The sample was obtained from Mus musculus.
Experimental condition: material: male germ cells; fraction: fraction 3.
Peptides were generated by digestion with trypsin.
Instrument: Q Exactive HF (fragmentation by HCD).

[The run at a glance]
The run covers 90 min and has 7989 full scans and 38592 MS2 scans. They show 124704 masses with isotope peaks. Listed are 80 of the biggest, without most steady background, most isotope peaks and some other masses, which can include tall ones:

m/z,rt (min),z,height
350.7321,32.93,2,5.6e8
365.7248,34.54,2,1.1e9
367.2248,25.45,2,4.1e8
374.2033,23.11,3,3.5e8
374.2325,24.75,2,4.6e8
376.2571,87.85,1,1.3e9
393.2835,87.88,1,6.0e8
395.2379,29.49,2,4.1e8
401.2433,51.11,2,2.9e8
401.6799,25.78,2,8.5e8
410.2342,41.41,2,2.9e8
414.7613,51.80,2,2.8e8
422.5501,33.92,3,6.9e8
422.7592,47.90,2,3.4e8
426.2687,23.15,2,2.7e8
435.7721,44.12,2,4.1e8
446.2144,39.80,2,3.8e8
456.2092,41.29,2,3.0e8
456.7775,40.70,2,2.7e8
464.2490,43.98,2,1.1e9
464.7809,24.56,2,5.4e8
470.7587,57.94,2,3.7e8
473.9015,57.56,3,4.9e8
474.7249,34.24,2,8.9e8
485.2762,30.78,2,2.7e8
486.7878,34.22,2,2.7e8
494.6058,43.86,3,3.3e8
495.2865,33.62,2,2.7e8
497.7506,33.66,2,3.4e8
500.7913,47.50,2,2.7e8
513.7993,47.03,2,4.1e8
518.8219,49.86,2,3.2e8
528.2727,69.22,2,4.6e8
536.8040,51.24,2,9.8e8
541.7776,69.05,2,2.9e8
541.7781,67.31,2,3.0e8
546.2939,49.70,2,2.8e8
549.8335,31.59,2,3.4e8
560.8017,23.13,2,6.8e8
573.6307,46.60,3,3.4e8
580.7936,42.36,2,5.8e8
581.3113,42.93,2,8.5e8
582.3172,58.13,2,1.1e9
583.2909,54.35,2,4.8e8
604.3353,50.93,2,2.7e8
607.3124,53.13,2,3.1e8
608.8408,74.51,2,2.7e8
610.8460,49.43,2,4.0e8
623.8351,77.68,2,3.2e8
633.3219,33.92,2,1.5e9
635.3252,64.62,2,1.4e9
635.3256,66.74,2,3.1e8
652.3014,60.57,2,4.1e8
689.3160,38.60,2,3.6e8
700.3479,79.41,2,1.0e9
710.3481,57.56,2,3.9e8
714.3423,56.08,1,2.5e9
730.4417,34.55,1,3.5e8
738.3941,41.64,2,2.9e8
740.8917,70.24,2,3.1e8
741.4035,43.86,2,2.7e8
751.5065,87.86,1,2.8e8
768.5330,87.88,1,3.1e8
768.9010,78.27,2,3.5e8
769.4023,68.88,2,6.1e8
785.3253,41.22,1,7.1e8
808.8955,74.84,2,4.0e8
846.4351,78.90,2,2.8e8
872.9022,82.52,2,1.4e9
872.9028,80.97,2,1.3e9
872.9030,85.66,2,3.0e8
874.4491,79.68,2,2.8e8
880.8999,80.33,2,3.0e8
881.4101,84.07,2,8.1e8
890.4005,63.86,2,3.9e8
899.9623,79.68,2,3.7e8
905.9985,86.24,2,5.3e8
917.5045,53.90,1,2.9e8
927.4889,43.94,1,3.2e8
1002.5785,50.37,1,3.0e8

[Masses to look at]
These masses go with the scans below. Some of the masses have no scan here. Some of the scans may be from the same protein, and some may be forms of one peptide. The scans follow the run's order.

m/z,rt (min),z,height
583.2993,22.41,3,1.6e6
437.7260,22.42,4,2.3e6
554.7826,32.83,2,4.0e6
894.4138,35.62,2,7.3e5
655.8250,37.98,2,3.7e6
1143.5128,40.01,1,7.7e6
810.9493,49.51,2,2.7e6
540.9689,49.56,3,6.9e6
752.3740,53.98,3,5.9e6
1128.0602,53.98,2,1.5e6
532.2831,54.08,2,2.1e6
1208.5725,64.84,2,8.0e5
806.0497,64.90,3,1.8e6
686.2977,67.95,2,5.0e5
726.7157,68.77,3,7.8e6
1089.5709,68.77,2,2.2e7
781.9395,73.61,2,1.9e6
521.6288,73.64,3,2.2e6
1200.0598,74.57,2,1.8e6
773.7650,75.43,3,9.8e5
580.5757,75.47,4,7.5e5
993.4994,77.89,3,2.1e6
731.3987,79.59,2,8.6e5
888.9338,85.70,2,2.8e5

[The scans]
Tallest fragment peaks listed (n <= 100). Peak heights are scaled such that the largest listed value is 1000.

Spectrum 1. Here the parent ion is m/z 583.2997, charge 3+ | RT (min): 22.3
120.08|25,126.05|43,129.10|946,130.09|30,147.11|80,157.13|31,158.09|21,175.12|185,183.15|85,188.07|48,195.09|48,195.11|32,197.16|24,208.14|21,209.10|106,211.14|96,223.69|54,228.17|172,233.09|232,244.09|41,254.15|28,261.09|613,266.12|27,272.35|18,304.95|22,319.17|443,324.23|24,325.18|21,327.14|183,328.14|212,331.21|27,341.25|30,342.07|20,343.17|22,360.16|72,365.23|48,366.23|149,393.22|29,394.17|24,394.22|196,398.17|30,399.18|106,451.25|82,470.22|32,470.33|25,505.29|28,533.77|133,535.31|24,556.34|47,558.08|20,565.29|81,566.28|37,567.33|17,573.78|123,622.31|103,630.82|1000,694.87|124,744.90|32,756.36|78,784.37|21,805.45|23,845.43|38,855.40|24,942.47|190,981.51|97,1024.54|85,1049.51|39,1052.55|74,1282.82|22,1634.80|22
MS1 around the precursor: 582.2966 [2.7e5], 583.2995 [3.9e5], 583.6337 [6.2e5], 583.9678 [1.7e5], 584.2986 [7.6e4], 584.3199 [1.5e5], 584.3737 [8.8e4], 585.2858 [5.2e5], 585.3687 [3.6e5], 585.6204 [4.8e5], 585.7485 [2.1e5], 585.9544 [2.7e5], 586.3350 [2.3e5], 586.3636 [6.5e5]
Sequences that fit:
#1 MEVKPPPGRPQPDSGR (confidence 90%)
Protein: Heterogeneous nuclear ribonucleoprotein A3 (Hnrnpa3, Q8BG05)
Fragment matches: y(1)-NH3 at 158.09 | y(1) at 175.12 | internal-PP at 195.11 | internal-VK at 228.17 | a(2) at 233.09 | b(2) at 261.09 | y(3) at 319.17 | b(3) at 360.16 | internal-PPPGR at 505.29 | y(10) 2+ at 533.77 | y(11)-NH3 2+ at 573.78 | y(12)-NH3 2+ at 622.31 | y(12) 2+ at 630.82 | y(13) 2+ at 694.87 | y(7) at 756.36 | y(10)-NH3 at 1049.51

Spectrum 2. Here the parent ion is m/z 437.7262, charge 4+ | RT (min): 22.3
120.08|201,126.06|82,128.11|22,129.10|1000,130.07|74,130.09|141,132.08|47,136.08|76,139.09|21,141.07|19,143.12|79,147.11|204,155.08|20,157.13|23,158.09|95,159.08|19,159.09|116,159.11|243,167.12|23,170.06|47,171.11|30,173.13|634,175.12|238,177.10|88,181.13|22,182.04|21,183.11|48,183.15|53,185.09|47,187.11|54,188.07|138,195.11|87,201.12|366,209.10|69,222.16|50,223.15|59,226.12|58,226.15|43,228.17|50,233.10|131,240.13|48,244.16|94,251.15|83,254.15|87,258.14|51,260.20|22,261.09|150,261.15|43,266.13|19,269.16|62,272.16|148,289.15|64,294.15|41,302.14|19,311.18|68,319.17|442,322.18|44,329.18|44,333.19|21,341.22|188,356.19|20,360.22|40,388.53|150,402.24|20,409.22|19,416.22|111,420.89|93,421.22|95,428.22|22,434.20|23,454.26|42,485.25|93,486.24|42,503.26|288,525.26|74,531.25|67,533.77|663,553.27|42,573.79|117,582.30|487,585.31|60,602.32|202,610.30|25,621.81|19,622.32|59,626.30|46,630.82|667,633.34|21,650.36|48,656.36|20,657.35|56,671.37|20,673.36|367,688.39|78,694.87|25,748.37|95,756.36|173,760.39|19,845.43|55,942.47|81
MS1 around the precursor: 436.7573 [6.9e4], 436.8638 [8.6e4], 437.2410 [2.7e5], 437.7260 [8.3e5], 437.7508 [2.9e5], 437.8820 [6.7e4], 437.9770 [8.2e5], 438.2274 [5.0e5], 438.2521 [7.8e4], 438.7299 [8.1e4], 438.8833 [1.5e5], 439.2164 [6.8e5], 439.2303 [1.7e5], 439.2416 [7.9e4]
The same neutral mass as scan 1, at another charge and at about the same time. Recurring here: that scan's b(2), y(1), y(3), y(7), y(10) 2+, y(12) 2+ and y(13) 2+.
Sequences that fit:
#1 MEVKPPPGRPQPDSGR (confidence 99%)
Protein: Heterogeneous nuclear ribonucleoprotein A3 (Hnrnpa3, Q8BG05)
Fragment matches: y(1)-NH3 at 158.09 | y(1) at 175.12 | a(2) at 233.10 | b(2) at 261.09 | y(5) 2+ at 266.13 | y(3)-NH3 at 302.14 | internal-PGR at 311.18 | y(3) at 319.17 | y(10) 3+ at 356.19 | y(11) 3+ at 388.53 | y(12) 3+ at 420.89 | y(4) at 434.20 | internal-EVKP at 454.26 | y(9) 2+ at 485.25 | b(15) 3+ at 525.26 | y(5) at 531.25 | y(10) 2+ at 533.77 | y(11)-NH3 2+ at 573.79 | y(11) 2+ at 582.30 | b(5) at 585.31 | y(12)-H2O 2+ at 621.81 | y(12)-NH3 2+ at 622.32 | y(12) 2+ at 630.82 | internal-PPGRPQ at 633.34 | y(13) 2+ at 694.87 | y(7) at 756.36

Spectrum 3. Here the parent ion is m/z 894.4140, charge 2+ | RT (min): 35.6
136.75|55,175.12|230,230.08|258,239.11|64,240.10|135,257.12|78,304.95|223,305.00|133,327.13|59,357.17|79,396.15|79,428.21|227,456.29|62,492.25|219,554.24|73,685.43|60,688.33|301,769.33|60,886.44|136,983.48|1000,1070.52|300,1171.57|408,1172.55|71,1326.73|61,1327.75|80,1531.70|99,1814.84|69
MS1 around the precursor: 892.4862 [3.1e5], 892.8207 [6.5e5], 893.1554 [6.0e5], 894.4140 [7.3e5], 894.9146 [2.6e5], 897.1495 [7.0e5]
Sequences that fit:
#1 QQSSWTSPPTPGSSGQR (confidence 90%)
Protein: Nuclear envelope pore membrane protein POM 121 (Pom121, Q8K3Z9)
Fragment matches: y(1) at 175.12 | b(2)-H2O at 239.11 | b(2)-NH3 at 240.10 | b(2) at 257.12 | b(3)-NH3 at 327.13 | y(10) 2+ at 492.25 | y(7) at 688.33 | y(9) at 886.44 | y(10) at 983.48 | y(11) at 1070.52 | y(12) at 1171.57 | y(15) at 1531.70

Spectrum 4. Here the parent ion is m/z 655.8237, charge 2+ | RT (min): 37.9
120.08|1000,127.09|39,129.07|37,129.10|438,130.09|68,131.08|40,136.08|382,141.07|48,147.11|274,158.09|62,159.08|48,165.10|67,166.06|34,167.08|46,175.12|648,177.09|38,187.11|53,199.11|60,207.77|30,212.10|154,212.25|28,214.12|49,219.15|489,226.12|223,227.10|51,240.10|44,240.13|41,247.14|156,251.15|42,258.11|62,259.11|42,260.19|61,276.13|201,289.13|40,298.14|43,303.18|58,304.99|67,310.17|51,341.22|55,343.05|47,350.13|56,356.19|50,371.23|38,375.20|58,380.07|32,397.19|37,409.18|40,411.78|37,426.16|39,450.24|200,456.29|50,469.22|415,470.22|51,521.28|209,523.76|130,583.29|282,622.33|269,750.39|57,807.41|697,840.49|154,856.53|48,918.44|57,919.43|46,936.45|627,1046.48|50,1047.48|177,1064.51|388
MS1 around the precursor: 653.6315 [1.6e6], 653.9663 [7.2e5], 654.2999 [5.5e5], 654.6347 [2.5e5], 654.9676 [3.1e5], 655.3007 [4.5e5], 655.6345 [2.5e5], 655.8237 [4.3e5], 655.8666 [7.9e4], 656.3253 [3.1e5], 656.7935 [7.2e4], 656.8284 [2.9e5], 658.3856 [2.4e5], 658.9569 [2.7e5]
Sequences that fit:
#1 VFQEGQTAFQR (confidence 99%)
Protein: Zinc finger, MYM domain containing 1 (Zmym1, Q3TJB1)
Fragment matches: immonium F at 120.08 | y(1)-NH3 at 158.09 | y(1) at 175.12 | a(2) at 219.15 | internal-QE-H2O at 240.10 | b(2) at 247.14 | internal-QE at 258.11 | internal-FQ at 276.13 | y(2) at 303.18 | b(3) at 375.20 | y(3) at 450.24 | y(4) at 521.28 | y(9)-H2O 2+ at 523.76 | y(5) at 622.33 | y(6) at 750.39 | y(7) at 807.41 | y(8)-H2O at 918.44 | y(8)-NH3 at 919.43 | y(8) at 936.45 | y(9)-NH3 at 1047.48 | y(9) at 1064.51

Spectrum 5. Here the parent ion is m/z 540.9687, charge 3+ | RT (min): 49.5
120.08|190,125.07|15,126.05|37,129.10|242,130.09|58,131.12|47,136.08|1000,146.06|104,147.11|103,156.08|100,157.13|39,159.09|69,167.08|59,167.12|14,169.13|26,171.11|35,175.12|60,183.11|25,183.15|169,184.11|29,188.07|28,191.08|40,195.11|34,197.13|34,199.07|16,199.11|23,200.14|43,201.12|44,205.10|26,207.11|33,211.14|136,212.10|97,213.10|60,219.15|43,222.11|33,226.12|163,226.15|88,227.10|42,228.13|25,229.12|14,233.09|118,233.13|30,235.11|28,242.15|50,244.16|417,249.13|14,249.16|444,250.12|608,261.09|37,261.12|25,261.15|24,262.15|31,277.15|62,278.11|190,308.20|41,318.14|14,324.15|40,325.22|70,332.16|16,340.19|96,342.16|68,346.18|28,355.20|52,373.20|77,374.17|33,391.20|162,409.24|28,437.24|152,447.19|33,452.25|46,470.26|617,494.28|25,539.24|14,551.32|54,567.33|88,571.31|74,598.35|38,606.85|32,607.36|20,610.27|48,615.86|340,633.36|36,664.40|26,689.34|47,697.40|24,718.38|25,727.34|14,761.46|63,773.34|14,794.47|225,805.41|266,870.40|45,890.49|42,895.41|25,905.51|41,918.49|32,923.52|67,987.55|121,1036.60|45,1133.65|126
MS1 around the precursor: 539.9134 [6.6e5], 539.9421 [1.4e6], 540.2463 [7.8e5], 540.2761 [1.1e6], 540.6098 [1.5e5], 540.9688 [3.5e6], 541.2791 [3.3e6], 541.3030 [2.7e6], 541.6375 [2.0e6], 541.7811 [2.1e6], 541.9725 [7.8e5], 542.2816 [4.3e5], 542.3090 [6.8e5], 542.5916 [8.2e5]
Sequences that fit:
#1 NYLPPLEPVKPEPK (confidence 99%)
Protein: RNA-binding protein 27 (Rbm27, Q5SFM8)
Fragment matches: y(1)-H2O at 129.10 | y(1)-NH3 at 130.09 | immonium Y at 136.08 | y(1) at 147.11 | internal-PP-CO at 167.12 | internal-PV-CO at 169.13 | internal-LP-CO at 183.15 | internal-PP at 195.11 | internal-PV at 197.13 | internal-EP-CO at 199.11 | internal-LP at 211.14 | y(2)-H2O at 226.15 | internal-EP at 227.10 | y(2) at 244.16 | internal-YL-CO at 249.16 | a(2) at 250.12 | b(2)-NH3 at 261.09 | internal-YL at 277.15 | b(2) at 278.11 | internal-LPP at 308.20 | internal-PEP at 324.15 | internal-PVK at 325.22 | internal-PLE at 340.19 | y(3)-H2O at 355.20 | y(3) at 373.20 | b(3)-NH3 at 374.17 | b(3) at 391.20 | internal-PPLE at 437.24 | y(4)-H2O at 452.25 | y(4) at 470.26 | internal-PVKPE at 551.32 | y(10) 2+ at 567.33 | y(5) at 598.35 | y(11)-H2O 2+ at 606.85 | y(11) 2+ at 615.86 | internal-PPLEPV at 633.36 | internal-PLEPVK at 664.40 | y(7) at 794.47 | y(8)-H2O at 905.51 | y(8) at 923.52 | y(9) at 1036.60 | y(10) at 1133.65

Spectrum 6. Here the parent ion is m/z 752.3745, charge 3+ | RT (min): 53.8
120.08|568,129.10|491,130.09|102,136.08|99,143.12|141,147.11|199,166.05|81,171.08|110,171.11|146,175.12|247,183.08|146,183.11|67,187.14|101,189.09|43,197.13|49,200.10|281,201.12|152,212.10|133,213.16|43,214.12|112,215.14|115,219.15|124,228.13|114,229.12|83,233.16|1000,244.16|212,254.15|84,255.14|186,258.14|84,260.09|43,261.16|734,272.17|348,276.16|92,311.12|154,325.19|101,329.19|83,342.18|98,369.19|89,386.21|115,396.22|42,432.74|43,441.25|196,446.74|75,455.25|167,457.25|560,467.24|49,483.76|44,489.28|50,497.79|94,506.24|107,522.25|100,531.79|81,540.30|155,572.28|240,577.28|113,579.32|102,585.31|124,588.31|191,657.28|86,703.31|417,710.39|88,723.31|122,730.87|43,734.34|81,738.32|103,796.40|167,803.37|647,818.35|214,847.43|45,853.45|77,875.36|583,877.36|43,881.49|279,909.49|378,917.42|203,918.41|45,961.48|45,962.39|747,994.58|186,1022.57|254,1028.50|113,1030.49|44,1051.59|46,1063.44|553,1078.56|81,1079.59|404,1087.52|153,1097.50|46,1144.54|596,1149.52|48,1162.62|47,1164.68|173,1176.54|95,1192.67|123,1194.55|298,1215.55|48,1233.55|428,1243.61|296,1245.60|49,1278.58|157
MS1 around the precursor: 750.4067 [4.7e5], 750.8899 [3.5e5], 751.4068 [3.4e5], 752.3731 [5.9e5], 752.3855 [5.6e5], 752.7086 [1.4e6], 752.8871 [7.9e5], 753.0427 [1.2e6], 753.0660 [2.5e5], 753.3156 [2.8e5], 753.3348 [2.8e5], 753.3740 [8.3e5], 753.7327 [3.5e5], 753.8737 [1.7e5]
Sequences that fit:
#1 AQTQRPNLIGLTSGDMDANPR (confidence 99%)
Protein: RNA-binding protein 27 (Rbm27, Q5SFM8)
Fragment matches: internal-IG-CO at 143.12 | internal-TS-H2O at 171.08 | internal-IG at 171.11 | y(1) at 175.12 | b(2)-NH3 at 183.08 | internal-LT-CO at 187.14 | internal-TS at 189.09 | internal-LT-H2O at 197.13 | b(2) at 200.10 | internal-PN at 212.10 | internal-LT at 215.14 | internal-NL at 228.13 | y(2)-NH3 at 255.14 | internal-SGD at 260.09 | y(2) at 272.17 | internal-PNL at 325.19 | y(3)-NH3 at 369.19 | y(3) at 386.21 | b(8)-NH3 2+ at 446.74 | b(8) 2+ at 455.25 | y(4) at 457.25 | b(10)-NH3 2+ at 531.79 | b(10) 2+ at 540.30 | y(5) at 572.28 | b(5) at 585.31 | y(6) at 703.31 | b(14)-H2O 2+ at 710.39 | b(7) at 796.40 | y(7) at 818.35 | y(8) at 875.36 | a(8) at 881.49 | b(8) at 909.49 | y(9) at 962.39 | a(9) at 994.58 | b(9) at 1022.57 | y(19) 2+ at 1028.50 | a(10) at 1051.59 | y(10) at 1063.44 | b(10) at 1079.59 | a(11) at 1164.68 | y(11) at 1176.54 | b(11) at 1192.67 | y(12)-H2O at 1215.55 | y(12) at 1233.55

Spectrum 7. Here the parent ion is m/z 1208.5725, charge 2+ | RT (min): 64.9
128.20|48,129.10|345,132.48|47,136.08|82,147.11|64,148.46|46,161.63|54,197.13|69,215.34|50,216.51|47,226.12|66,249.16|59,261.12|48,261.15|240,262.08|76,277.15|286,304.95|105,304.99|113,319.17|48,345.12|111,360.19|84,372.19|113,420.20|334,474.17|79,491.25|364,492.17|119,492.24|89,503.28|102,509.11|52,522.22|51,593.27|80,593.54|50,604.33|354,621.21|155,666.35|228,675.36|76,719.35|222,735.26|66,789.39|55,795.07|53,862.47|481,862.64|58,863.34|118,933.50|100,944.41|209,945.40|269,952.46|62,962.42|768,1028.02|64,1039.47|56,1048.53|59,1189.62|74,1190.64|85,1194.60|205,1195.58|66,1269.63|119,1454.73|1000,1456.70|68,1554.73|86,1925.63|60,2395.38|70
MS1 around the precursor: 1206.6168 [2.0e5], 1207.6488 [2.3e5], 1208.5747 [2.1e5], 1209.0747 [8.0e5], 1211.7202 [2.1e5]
Sequences that fit:
#1 C(+57.02)TTEENKVPYFNAPVYLENK (confidence 99%)
Protein: H/ACA ribonucleoprotein complex subunit 1 (Gar1, Q9CY66)
Fragment matches: y(1)-H2O at 129.10 | immonium Y at 136.08 | y(1) at 147.11 | internal-VP at 197.13 | internal-YL-CO at 249.16 | internal-PY at 261.12 | y(2) at 261.15 | b(2) at 262.08 | internal-YL at 277.15 | b(3)-H2O at 345.12 | internal-VPY at 360.19 | y(3)-H2O at 372.19 | b(4)-H2O at 474.17 | b(4) at 492.17 | y(4) at 503.28 | internal-PYFNA at 593.27 | b(5) at 621.21 | y(5) at 666.35 | y(12)-NH3 2+ at 719.35 | b(6) at 735.26 | y(7) at 862.47 | b(7) at 863.34 | y(8) at 933.50 | b(8)-H2O at 944.41 | b(8)-NH3 at 945.40 | b(8) at 962.42 | y(10) at 1194.60 | y(12) at 1454.73

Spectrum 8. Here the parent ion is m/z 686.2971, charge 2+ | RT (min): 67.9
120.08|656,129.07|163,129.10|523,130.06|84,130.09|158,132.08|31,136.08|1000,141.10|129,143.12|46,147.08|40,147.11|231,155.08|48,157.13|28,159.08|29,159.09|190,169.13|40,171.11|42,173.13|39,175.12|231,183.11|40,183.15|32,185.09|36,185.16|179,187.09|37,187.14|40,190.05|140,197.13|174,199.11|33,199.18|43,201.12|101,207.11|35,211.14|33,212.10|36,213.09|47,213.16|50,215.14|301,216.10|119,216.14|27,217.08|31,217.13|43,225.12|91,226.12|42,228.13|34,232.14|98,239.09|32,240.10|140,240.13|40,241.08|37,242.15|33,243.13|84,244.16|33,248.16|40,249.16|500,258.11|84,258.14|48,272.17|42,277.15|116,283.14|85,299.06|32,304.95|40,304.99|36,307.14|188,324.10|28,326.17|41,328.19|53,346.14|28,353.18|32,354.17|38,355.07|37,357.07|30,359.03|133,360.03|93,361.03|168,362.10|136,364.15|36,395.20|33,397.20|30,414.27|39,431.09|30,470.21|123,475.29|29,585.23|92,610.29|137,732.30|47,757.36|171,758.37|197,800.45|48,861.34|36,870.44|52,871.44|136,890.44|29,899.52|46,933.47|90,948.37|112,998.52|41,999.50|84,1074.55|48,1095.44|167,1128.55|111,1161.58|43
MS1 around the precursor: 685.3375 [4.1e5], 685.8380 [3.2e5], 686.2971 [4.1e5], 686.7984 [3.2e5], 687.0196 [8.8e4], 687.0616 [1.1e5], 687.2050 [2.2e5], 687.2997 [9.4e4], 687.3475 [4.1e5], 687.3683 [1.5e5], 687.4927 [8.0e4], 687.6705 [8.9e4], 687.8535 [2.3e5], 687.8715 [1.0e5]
Sequences that fit:
#1 LYFSEFDYC(+57.02)K (confidence 99%)
Protein: Zinc finger, MYM domain containing 1 (Zmym1, Q3TJB1)
Fragment matches: immonium F at 120.08 | y(1)-H2O at 129.10 | y(1)-NH3 at 130.09 | immonium Y at 136.08 | y(1) at 147.11 | a(2) at 249.16 | b(2) at 277.15 | y(2) at 307.14 | y(3) at 470.21 | y(4) at 585.23 | y(5) at 732.30 | y(6) at 861.34 | y(7) at 948.37 | y(8) at 1095.44

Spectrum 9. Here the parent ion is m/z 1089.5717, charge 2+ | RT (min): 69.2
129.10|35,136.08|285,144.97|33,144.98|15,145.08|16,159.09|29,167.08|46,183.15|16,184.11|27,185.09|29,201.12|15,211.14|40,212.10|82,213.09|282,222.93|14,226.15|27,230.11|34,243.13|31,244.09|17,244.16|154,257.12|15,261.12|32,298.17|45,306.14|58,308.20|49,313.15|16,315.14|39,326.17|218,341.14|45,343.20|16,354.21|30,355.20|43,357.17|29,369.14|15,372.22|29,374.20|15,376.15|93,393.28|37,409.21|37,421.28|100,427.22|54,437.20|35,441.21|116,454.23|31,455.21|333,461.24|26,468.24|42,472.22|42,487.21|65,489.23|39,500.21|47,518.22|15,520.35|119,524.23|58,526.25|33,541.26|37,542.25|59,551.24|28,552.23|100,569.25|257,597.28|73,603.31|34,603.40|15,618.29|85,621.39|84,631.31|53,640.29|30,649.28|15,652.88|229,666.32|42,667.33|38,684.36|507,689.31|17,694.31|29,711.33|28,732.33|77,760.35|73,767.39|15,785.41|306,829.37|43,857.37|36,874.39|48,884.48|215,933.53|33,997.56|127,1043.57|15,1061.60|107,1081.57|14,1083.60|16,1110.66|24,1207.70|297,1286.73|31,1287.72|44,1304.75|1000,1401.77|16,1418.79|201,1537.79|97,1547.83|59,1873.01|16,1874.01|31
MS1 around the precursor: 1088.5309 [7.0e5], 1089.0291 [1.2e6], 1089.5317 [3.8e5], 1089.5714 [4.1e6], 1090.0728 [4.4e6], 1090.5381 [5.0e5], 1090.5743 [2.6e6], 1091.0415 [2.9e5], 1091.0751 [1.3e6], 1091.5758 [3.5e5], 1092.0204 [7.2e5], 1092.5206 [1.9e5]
Sequences that fit:
#1 AAYPDLENPPLIVTPSQQPK (confidence 99%)
Protein: Arginine--tRNA ligase, cytoplasmic (Rars1, Q9D0I9)
Fragment matches: y(1)-H2O at 129.10 | immonium Y at 136.08 | internal-PS-H2O at 167.08 | internal-PL-CO at 183.15 | internal-NP-CO at 184.11 | internal-PS at 185.09 | internal-VT at 201.12 | internal-PL at 211.14 | internal-NP at 212.10 | internal-PD at 213.09 | y(2)-H2O at 226.15 | internal-LE at 243.13 | internal-EN at 244.09 | y(2) at 244.16 | internal-QQ at 257.12 | internal-YP at 261.12 | internal-VTP at 298.17 | b(3) at 306.14 | internal-PPL at 308.20 | internal-PSQ at 313.15 | internal-PDL at 326.17 | internal-ENP at 341.14 | y(3)-H2O at 354.21 | y(3)-NH3 at 355.20 | internal-LEN at 357.17 | y(3) at 372.22 | internal-YPD at 376.15 | internal-PPLI at 421.28 | internal-PSQQ at 441.21 | internal-LENP at 454.23 | internal-PDLE at 455.21 | internal-YPDL at 489.23 | b(5)-H2O at 500.21 | b(5) at 518.22 | internal-PPLIV at 520.35 | internal-PDLEN at 569.25 | a(6) at 603.31 | internal-PPLIVT at 621.39 | b(6) at 631.31 | y(12) 2+ at 652.88 | y(6)-NH3 at 667.33 | y(6) at 684.36 | b(7) at 760.35 | y(7)-H2O at 767.39 | y(7) at 785.41 | b(8)-NH3 at 857.37 | b(8) at 874.39 | y(8) at 884.48 | y(9) at 997.56 | y(11) at 1207.70 | y(12)-H2O at 1286.73 | y(12)-NH3 at 1287.72 | y(12) at 1304.75 | y(13)-NH3 at 1401.77 | y(13) at 1418.79 | y(14) at 1547.83 | y(17) at 1873.01 | y(17) isotope at 1874.01

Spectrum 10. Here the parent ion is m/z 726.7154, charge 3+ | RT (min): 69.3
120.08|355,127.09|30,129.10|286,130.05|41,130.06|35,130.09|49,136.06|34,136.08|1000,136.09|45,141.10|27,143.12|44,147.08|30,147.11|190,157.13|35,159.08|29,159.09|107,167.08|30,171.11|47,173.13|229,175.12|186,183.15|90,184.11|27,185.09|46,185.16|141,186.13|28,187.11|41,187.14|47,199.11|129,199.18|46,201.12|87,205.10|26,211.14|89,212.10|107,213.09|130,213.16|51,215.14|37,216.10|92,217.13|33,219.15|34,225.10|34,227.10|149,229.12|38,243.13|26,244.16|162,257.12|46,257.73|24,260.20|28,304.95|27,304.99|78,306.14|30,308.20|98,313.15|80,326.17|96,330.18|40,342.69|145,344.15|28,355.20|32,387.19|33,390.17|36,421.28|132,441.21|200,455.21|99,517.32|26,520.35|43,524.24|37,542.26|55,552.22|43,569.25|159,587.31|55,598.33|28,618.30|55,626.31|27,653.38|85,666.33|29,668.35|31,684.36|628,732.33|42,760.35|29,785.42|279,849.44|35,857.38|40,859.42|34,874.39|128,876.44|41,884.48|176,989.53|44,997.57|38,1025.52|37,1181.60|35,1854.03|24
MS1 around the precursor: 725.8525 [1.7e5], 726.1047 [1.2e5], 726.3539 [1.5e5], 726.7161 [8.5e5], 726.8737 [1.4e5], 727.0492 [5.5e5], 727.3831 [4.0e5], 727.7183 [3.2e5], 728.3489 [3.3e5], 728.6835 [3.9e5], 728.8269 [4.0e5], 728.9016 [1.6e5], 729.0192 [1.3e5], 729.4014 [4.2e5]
The same neutral mass as scan 9, in a different charge state and at about the same time. Recurring here: that scan's b(3), b(7), b(8), y(2), y(6), y(7), y(8) and y(9).
Sequences that fit:
#1 AAYPDLENPPLIVTPSQQPK (confidence 99%)
Protein: Arginine--tRNA ligase, cytoplasmic (Rars1, Q9D0I9)
Fragment matches: y(1)-H2O at 129.10 | y(1)-NH3 at 130.09 | immonium Y at 136.08 | y(1) at 147.11 | y(2) at 244.16 | b(3) at 306.14 | internal-PPL at 308.20 | internal-PSQ at 313.15 | internal-PDL at 326.17 | y(6) 2+ at 342.69 | y(3)-NH3 at 355.20 | internal-PPLI at 421.28 | internal-PSQQ at 441.21 | internal-PDLE at 455.21 | internal-PPLIV at 520.35 | internal-PDLEN at 569.25 | y(5) at 587.31 | y(6) at 684.36 | b(7) at 760.35 | y(7) at 785.42 | b(8) at 874.39 | y(8) at 884.48 | y(9) at 997.57

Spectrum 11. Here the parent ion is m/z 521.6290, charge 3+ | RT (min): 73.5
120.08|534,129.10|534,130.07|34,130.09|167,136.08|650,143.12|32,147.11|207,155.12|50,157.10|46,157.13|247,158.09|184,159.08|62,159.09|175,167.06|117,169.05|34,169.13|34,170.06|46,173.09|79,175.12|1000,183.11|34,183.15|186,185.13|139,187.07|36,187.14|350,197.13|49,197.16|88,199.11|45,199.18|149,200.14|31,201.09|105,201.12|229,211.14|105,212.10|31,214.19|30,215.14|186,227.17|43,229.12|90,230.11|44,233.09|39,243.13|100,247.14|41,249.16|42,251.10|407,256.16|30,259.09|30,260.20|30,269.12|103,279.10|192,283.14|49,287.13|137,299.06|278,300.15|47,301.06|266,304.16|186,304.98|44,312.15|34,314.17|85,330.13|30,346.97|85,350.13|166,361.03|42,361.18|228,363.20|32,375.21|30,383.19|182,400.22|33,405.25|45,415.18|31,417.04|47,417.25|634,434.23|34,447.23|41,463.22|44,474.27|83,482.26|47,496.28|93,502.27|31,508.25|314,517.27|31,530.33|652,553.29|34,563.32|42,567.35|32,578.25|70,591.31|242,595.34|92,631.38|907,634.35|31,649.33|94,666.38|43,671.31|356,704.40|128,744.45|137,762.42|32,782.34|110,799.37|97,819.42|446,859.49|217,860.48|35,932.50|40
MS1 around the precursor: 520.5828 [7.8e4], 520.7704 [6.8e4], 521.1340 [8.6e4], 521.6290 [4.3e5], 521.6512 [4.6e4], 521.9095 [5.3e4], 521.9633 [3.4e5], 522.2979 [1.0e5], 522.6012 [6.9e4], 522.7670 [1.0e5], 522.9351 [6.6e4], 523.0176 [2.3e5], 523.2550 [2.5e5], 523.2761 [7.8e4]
Sequences that fit:
#1 KIYDALDITLIER (confidence 99%)
Protein: Arginine--tRNA ligase, cytoplasmic (Rars1, Q9D0I9)
Fragment matches: immonium Y at 136.08 | y(1)-NH3 at 158.09 | y(1) at 175.12 | a(2) at 214.19 | y(2)-NH3 at 287.13 | internal-DAL at 300.15 | y(2) at 304.16 | internal-YDA at 350.13 | y(3)-NH3 at 400.22 | b(3) at 405.25 | internal-DALD at 415.18 | y(3) at 417.25 | internal-IYDA at 463.22 | b(4)-H2O at 502.27 | y(4) at 530.33 | a(5) at 563.32 | b(5) at 591.31 | y(5) at 631.38 | b(6) at 704.40 | y(6) at 744.45 | b(7) at 819.42 | y(7) at 859.49 | b(8) at 932.50
Looks chimeric with: LPIGDVATQYFADR, 3+, precursor 522.60. Ions: b(2) at 211.14 | y(3) at 361.18 | b(5) at 496.28 | y(4) at 508.25 | b(6) at 595.34 | b(7) at 666.38 | y(5) at 671.31 | y(6) at 799.37

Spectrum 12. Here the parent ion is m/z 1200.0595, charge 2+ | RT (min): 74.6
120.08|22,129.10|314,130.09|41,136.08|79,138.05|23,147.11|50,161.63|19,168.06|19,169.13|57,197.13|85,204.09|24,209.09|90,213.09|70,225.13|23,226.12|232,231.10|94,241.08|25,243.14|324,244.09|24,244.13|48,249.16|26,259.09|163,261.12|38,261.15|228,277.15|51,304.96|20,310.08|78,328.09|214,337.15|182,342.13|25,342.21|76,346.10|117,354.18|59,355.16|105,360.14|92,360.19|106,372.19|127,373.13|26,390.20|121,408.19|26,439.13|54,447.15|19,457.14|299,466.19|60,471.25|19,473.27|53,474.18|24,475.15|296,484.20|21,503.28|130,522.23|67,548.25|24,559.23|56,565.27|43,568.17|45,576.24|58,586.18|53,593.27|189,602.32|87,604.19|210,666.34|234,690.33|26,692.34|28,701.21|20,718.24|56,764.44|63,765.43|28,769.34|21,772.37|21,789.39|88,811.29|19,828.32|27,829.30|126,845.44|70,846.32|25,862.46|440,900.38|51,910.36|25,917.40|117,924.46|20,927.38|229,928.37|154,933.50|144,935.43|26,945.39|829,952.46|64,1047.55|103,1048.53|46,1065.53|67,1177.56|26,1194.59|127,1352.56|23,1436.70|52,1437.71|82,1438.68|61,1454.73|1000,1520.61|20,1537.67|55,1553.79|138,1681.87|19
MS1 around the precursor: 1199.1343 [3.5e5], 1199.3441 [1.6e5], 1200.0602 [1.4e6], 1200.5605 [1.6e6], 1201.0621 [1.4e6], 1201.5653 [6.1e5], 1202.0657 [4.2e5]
Against scan 7, this peptide measures about 17.03 Da lighter. The peaks in common include scan 7's y(1), y(2), y(4), y(5), y(7), y(8) and y(12). Shifted by that mass: that scan's b(4) to 475.15, b(5) to 604.19, b(6) to 718.24, b(7) to 846.32, b(8) to 945.39.
Sequences that fit:
#1 C(+39.99)TTEENKVPYFNAPVYLENK (confidence 70%)
Protein: H/ACA ribonucleoprotein complex subunit 1 (Gar1, Q9CY66), if the peptide is right
Fragment matches: immonium F at 120.08 | y(1)-H2O at 129.10 | y(1)-NH3 at 130.09 | immonium Y at 136.08 | y(1) at 147.11 | internal-VP-CO at 169.13 | internal-VP at 197.13 | internal-TE-H2O at 213.09 | internal-TE at 231.10 | internal-EE-H2O at 241.08 | y(2)-H2O at 243.14 | internal-EN at 244.09 | y(2)-NH3 at 244.13 | internal-YL-CO at 249.16 | internal-EE at 259.09 | internal-PY at 261.12 | y(2) at 261.15 | internal-YL at 277.15 | b(3)-H2O at 328.09 | internal-TEE-H2O at 342.13 | internal-NKV at 342.21 | b(3) at 346.10 | internal-TEE at 360.14 | internal-VPY at 360.19 | y(3)-H2O at 372.19 | internal-EEN at 373.13 | y(3) at 390.20 | internal-PYF at 408.19 | a(4) at 447.15 | b(4)-H2O at 457.14 | internal-ENKV at 471.25 | internal-PVYL at 473.27 | internal-TEEN at 474.18 | b(4) at 475.15 | y(4) at 503.28 | internal-PYFN at 522.23 | b(5)-H2O at 586.18 | internal-PYFNA at 593.27 | b(5) at 604.19 | y(5) at 666.34 | b(6)-NH3 at 701.21 | b(6) at 718.24 | b(13) 2+ at 769.34 | b(7)-H2O at 828.32 | b(7)-NH3 at 829.30 | y(7)-NH3 at 845.44 | b(7) at 846.32 | y(7) at 862.46 | a(8) at 917.40 | b(8)-H2O at 927.38 | b(8)-NH3 at 928.37 | y(8) at 933.50 | b(8) at 945.39 | y(9) at 1047.55 | b(11) at 1352.56 | y(12)-H2O at 1436.70 | y(12)-NH3 at 1437.71 | y(12) at 1454.73 | b(13)-NH3 at 1520.61 | b(13) at 1537.67 | y(13) at 1553.79 | y(14) at 1681.87

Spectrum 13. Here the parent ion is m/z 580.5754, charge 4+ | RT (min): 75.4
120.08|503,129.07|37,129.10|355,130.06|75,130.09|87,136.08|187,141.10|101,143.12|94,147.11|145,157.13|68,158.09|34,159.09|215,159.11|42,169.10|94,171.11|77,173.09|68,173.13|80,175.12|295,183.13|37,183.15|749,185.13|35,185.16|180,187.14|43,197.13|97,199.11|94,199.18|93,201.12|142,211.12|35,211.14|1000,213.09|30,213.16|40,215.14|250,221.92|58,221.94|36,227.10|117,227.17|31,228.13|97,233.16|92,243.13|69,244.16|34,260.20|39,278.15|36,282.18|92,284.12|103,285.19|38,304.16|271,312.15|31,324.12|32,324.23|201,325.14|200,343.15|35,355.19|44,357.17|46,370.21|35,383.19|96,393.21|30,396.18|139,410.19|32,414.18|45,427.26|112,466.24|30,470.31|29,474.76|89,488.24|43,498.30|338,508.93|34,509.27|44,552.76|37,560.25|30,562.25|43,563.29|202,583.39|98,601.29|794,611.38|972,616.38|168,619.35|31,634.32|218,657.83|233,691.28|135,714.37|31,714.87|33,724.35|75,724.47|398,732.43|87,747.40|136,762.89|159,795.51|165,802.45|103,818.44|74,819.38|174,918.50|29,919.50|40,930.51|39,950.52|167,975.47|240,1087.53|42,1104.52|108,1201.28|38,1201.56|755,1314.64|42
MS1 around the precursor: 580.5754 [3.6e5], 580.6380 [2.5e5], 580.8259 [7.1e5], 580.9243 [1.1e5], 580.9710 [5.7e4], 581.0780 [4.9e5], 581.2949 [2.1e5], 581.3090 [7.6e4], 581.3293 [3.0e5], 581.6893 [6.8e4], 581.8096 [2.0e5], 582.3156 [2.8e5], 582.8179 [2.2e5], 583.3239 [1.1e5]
Sequences that fit:
#1 KGVAAALLAPLLPEGVKEEEER (confidence 99%)
Protein: Formin-binding protein 4 (Fnbp4, Q6ZQ03)
Fragment matches: y(1)-NH3 at 158.09 | b(2)-NH3 at 169.10 | y(1) at 175.12 | internal-GVA at 228.13 | internal-LAP at 282.18 | internal-PEG at 284.12 | b(3) at 285.19 | y(2) at 304.16 | internal-PLL at 324.23 | internal-PEGV at 383.19 | y(6) 2+ at 410.19 | b(5) at 427.26 | a(6) at 470.31 | y(8) 2+ at 488.24 | b(6) at 498.30 | y(13) 3+ at 508.93 | y(13) 3+ isotope at 509.27 | y(9) 2+ at 552.76 | y(4) at 562.25 | a(7) at 583.39 | y(10) 2+ at 601.29 | b(7) at 611.38 | y(11) 2+ at 657.83 | y(12) 2+ at 714.37 | b(8) at 724.47 | y(13) 2+ at 762.89 | b(9) at 795.51 | y(6) at 819.38 | y(8) at 975.47 | y(9) at 1104.52 | y(10) at 1201.56 | y(11) at 1314.64

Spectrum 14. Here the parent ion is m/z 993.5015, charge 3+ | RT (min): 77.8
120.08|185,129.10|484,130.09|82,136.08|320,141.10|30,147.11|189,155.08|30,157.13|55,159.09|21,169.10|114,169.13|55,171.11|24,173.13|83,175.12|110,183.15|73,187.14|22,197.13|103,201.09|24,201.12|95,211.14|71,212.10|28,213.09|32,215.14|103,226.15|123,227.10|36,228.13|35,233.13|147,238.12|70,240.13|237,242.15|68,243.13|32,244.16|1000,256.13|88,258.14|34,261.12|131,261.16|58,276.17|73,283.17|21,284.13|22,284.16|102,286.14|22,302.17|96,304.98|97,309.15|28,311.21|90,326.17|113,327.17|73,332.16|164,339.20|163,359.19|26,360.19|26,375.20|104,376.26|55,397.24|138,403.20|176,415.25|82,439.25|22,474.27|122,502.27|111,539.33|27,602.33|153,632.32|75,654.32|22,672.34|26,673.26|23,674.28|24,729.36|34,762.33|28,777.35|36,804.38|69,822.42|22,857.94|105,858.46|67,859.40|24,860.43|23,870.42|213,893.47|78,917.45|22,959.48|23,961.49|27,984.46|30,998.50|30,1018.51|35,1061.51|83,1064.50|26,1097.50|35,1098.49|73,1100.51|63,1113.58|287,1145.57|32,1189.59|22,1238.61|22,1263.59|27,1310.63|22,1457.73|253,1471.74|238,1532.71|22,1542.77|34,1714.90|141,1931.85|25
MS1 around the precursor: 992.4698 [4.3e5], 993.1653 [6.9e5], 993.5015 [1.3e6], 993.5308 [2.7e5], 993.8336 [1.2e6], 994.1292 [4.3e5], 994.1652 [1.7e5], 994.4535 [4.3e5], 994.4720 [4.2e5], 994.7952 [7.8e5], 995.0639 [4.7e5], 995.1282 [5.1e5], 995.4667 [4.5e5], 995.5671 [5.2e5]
Sequences that fit:
#1 YPAAVSTLEEMAPGTAFKPVIGDSSVDPK as its M+1 isotope (confidence 99%)
Protein: 2-oxoadipate dehydrogenase complex component E1 (Dhtkd1, A2ATU0)
Fragment matches: immonium F at 120.08 | y(1)-H2O at 129.10 | y(1)-NH3 at 130.09 | immonium Y at 136.08 | y(1) at 147.11 | y(2)-H2O at 226.15 | a(2) at 233.13 | internal-PGT-H2O at 238.12 | internal-PAA at 240.13 | internal-AAV at 242.15 | y(2) at 244.16 | internal-PGT at 256.13 | internal-AVS at 258.14 | b(2) at 261.12 | internal-STL-H2O at 284.16 | internal-IGD at 286.14 | internal-STL at 302.17 | internal-APGT at 327.17 | b(3) at 332.16 | internal-PAAV at 339.20 | y(3) at 359.19 | a(4) at 375.20 | b(4) at 403.20 | b(5) at 502.27 | internal-PGTAFK at 602.33 | y(6) at 632.32 | b(7)-H2O at 672.34 | y(8) at 804.38 | y(17) 2+ at 857.94 | y(18) 2+ at 893.47 | y(9) at 917.45 | y(10)-H2O at 998.50 | b(10) at 1061.51 | y(11) at 1113.58 | y(24) 2+ at 1238.61 | b(12) at 1263.59 | y(17) at 1714.90

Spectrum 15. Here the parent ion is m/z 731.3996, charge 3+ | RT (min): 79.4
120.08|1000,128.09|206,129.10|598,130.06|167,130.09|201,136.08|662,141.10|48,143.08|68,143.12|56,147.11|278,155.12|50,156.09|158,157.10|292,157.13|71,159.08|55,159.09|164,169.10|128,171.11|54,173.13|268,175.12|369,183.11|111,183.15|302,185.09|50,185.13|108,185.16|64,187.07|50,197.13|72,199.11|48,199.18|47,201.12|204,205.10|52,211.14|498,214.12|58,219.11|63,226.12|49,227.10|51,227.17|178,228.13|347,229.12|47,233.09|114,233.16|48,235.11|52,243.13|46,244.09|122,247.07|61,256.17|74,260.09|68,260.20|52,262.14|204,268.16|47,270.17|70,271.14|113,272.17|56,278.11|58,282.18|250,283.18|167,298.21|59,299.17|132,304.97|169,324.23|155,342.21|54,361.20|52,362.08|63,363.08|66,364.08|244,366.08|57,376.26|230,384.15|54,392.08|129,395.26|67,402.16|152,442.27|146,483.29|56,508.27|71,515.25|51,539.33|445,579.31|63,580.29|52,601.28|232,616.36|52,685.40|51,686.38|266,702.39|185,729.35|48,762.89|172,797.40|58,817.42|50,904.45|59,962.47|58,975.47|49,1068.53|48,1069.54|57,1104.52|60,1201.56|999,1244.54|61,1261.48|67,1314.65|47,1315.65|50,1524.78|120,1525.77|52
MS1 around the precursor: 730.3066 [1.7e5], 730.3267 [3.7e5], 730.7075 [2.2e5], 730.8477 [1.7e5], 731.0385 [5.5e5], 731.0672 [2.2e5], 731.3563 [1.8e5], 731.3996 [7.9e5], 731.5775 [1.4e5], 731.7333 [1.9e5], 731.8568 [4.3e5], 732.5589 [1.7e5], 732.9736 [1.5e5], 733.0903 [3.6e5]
Sequences that fit:
#1 GVAAALLAPLLPEGVKEEEER as its M+1 isotope (confidence 99%)
Protein: Formin-binding protein 4 (Fnbp4, Q6ZQ03)
Fragment matches: a(2) at 129.10 | b(2) at 157.10 | y(1) at 175.12 | internal-AAA at 214.12 | b(3) at 228.13 | internal-AAL at 256.17 | internal-LAP at 282.18 | internal-ALL at 298.21 | b(4) at 299.17 | internal-PLL at 324.23 | internal-LLAP at 395.26 | b(6) at 483.29 | y(10) 2+ at 601.28 | y(13) 2+ at 762.89 | y(8) at 975.47 | y(9) at 1104.52 | y(10) at 1201.56 | y(11) at 1314.65 | y(11) isotope at 1315.65 | y(13) at 1524.78

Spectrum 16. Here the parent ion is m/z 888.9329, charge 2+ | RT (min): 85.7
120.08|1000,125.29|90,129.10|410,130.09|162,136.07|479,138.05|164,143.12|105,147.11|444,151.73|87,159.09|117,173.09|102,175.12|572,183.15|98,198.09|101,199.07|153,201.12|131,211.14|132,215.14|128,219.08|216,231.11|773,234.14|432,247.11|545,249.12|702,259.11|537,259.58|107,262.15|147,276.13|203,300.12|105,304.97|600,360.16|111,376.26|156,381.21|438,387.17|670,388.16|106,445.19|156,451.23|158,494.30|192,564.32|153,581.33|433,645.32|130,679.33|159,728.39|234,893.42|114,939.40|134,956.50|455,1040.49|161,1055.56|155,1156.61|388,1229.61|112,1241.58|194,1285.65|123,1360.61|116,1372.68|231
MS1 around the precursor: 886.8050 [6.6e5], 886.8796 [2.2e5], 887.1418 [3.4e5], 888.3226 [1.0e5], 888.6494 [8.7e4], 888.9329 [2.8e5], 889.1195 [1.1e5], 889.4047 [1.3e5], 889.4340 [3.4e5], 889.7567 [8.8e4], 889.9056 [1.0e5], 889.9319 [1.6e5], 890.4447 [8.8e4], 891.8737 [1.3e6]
Sequences that fit:
#1 EFQSETVDIFSLFSK (confidence 99%)
Protein: Zinc finger, MYM domain containing 1 (Zmym1, Q3TJB1)
Fragment matches: immonium F at 120.08 | y(1)-H2O at 129.10 | y(1)-NH3 at 130.09 | y(1) at 147.11 | internal-TV at 201.12 | y(2) at 234.14 | a(2) at 249.12 | b(2)-H2O at 259.11 | internal-FQ at 276.13 | y(3) at 381.21 | b(3)-H2O at 387.17 | y(4) at 494.30 | y(5) at 581.33 | y(6) at 728.39 | y(8) at 956.50 | y(9) at 1055.56 | y(10) at 1156.61 | y(11) at 1285.65 | y(12) at 1372.68

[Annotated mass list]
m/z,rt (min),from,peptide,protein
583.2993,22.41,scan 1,MEVKPPPGRPQPDSGR,Hnrnpa3
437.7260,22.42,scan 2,MEVKPPPGRPQPDSGR,Hnrnpa3
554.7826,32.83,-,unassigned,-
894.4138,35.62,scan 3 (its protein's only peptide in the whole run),QQSSWTSPPTPGSSGQR,Pom121 (rests on one peptide)
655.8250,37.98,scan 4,VFQEGQTAFQR,Zmym1
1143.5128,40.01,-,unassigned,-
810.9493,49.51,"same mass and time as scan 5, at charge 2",NYLPPLEPVKPEPK,Rbm27
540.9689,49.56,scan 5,NYLPPLEPVKPEPK,Rbm27
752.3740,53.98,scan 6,AQTQRPNLIGLTSGDMDANPR,Rbm27
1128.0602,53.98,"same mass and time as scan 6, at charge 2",AQTQRPNLIGLTSGDMDANPR,Rbm27
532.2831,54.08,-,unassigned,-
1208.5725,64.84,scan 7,C(+57.02)TTEENKVPYFNAPVYLENK,Gar1
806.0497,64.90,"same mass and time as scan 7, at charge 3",C(+57.02)TTEENKVPYFNAPVYLENK,Gar1
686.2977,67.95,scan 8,LYFSEFDYC(+57.02)K,Zmym1
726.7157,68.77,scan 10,AAYPDLENPPLIVTPSQQPK,Rars1
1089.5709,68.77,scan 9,AAYPDLENPPLIVTPSQQPK,Rars1
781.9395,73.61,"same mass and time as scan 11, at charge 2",KIYDALDITLIER,Rars1
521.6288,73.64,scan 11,KIYDALDITLIER,Rars1
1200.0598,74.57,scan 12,C(+39.99)TTEENKVPYFNAPVYLENK (uncertain),"Gar1, if the peptide is right"
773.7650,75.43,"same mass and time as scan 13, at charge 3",KGVAAALLAPLLPEGVKEEEER,Fnbp4
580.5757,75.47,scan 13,KGVAAALLAPLLPEGVKEEEER,Fnbp4
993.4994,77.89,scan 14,YPAAVSTLEEMAPGTAFKPVIGDSSVDPK as its M+1 isotope,Dhtkd1
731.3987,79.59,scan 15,GVAAALLAPLLPEGVKEEEER as its M+1 isotope,Fnbp4
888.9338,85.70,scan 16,EFQSETVDIFSLFSK,Zmym1

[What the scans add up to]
- Scans 4, 8 and 16: 3 peptides of Zinc finger, MYM domain containing 1 (Zmym1, Q3TJB1). These scans cover residues 20-30, 719-733 and 822-831 of its 983 residues.
- Scans 5 and 6: 2 peptides of RNA-binding protein 27 (Rbm27, Q5SFM8). These scans cover residues 76-89 and 511-531 of its 1060 residues.
- Scans 9, 10 and 11: 2 peptides of Arginine--tRNA ligase, cytoplasmic (Rars1, Q9D0I9). These scans cover residues 90-109 and 321-333 of its 660 residues.
- Scans 13 and 15: 2 peptides of Formin-binding protein 4 (Fnbp4, Q6ZQ03). These scans cover residues 323-344 of its 1031 residues.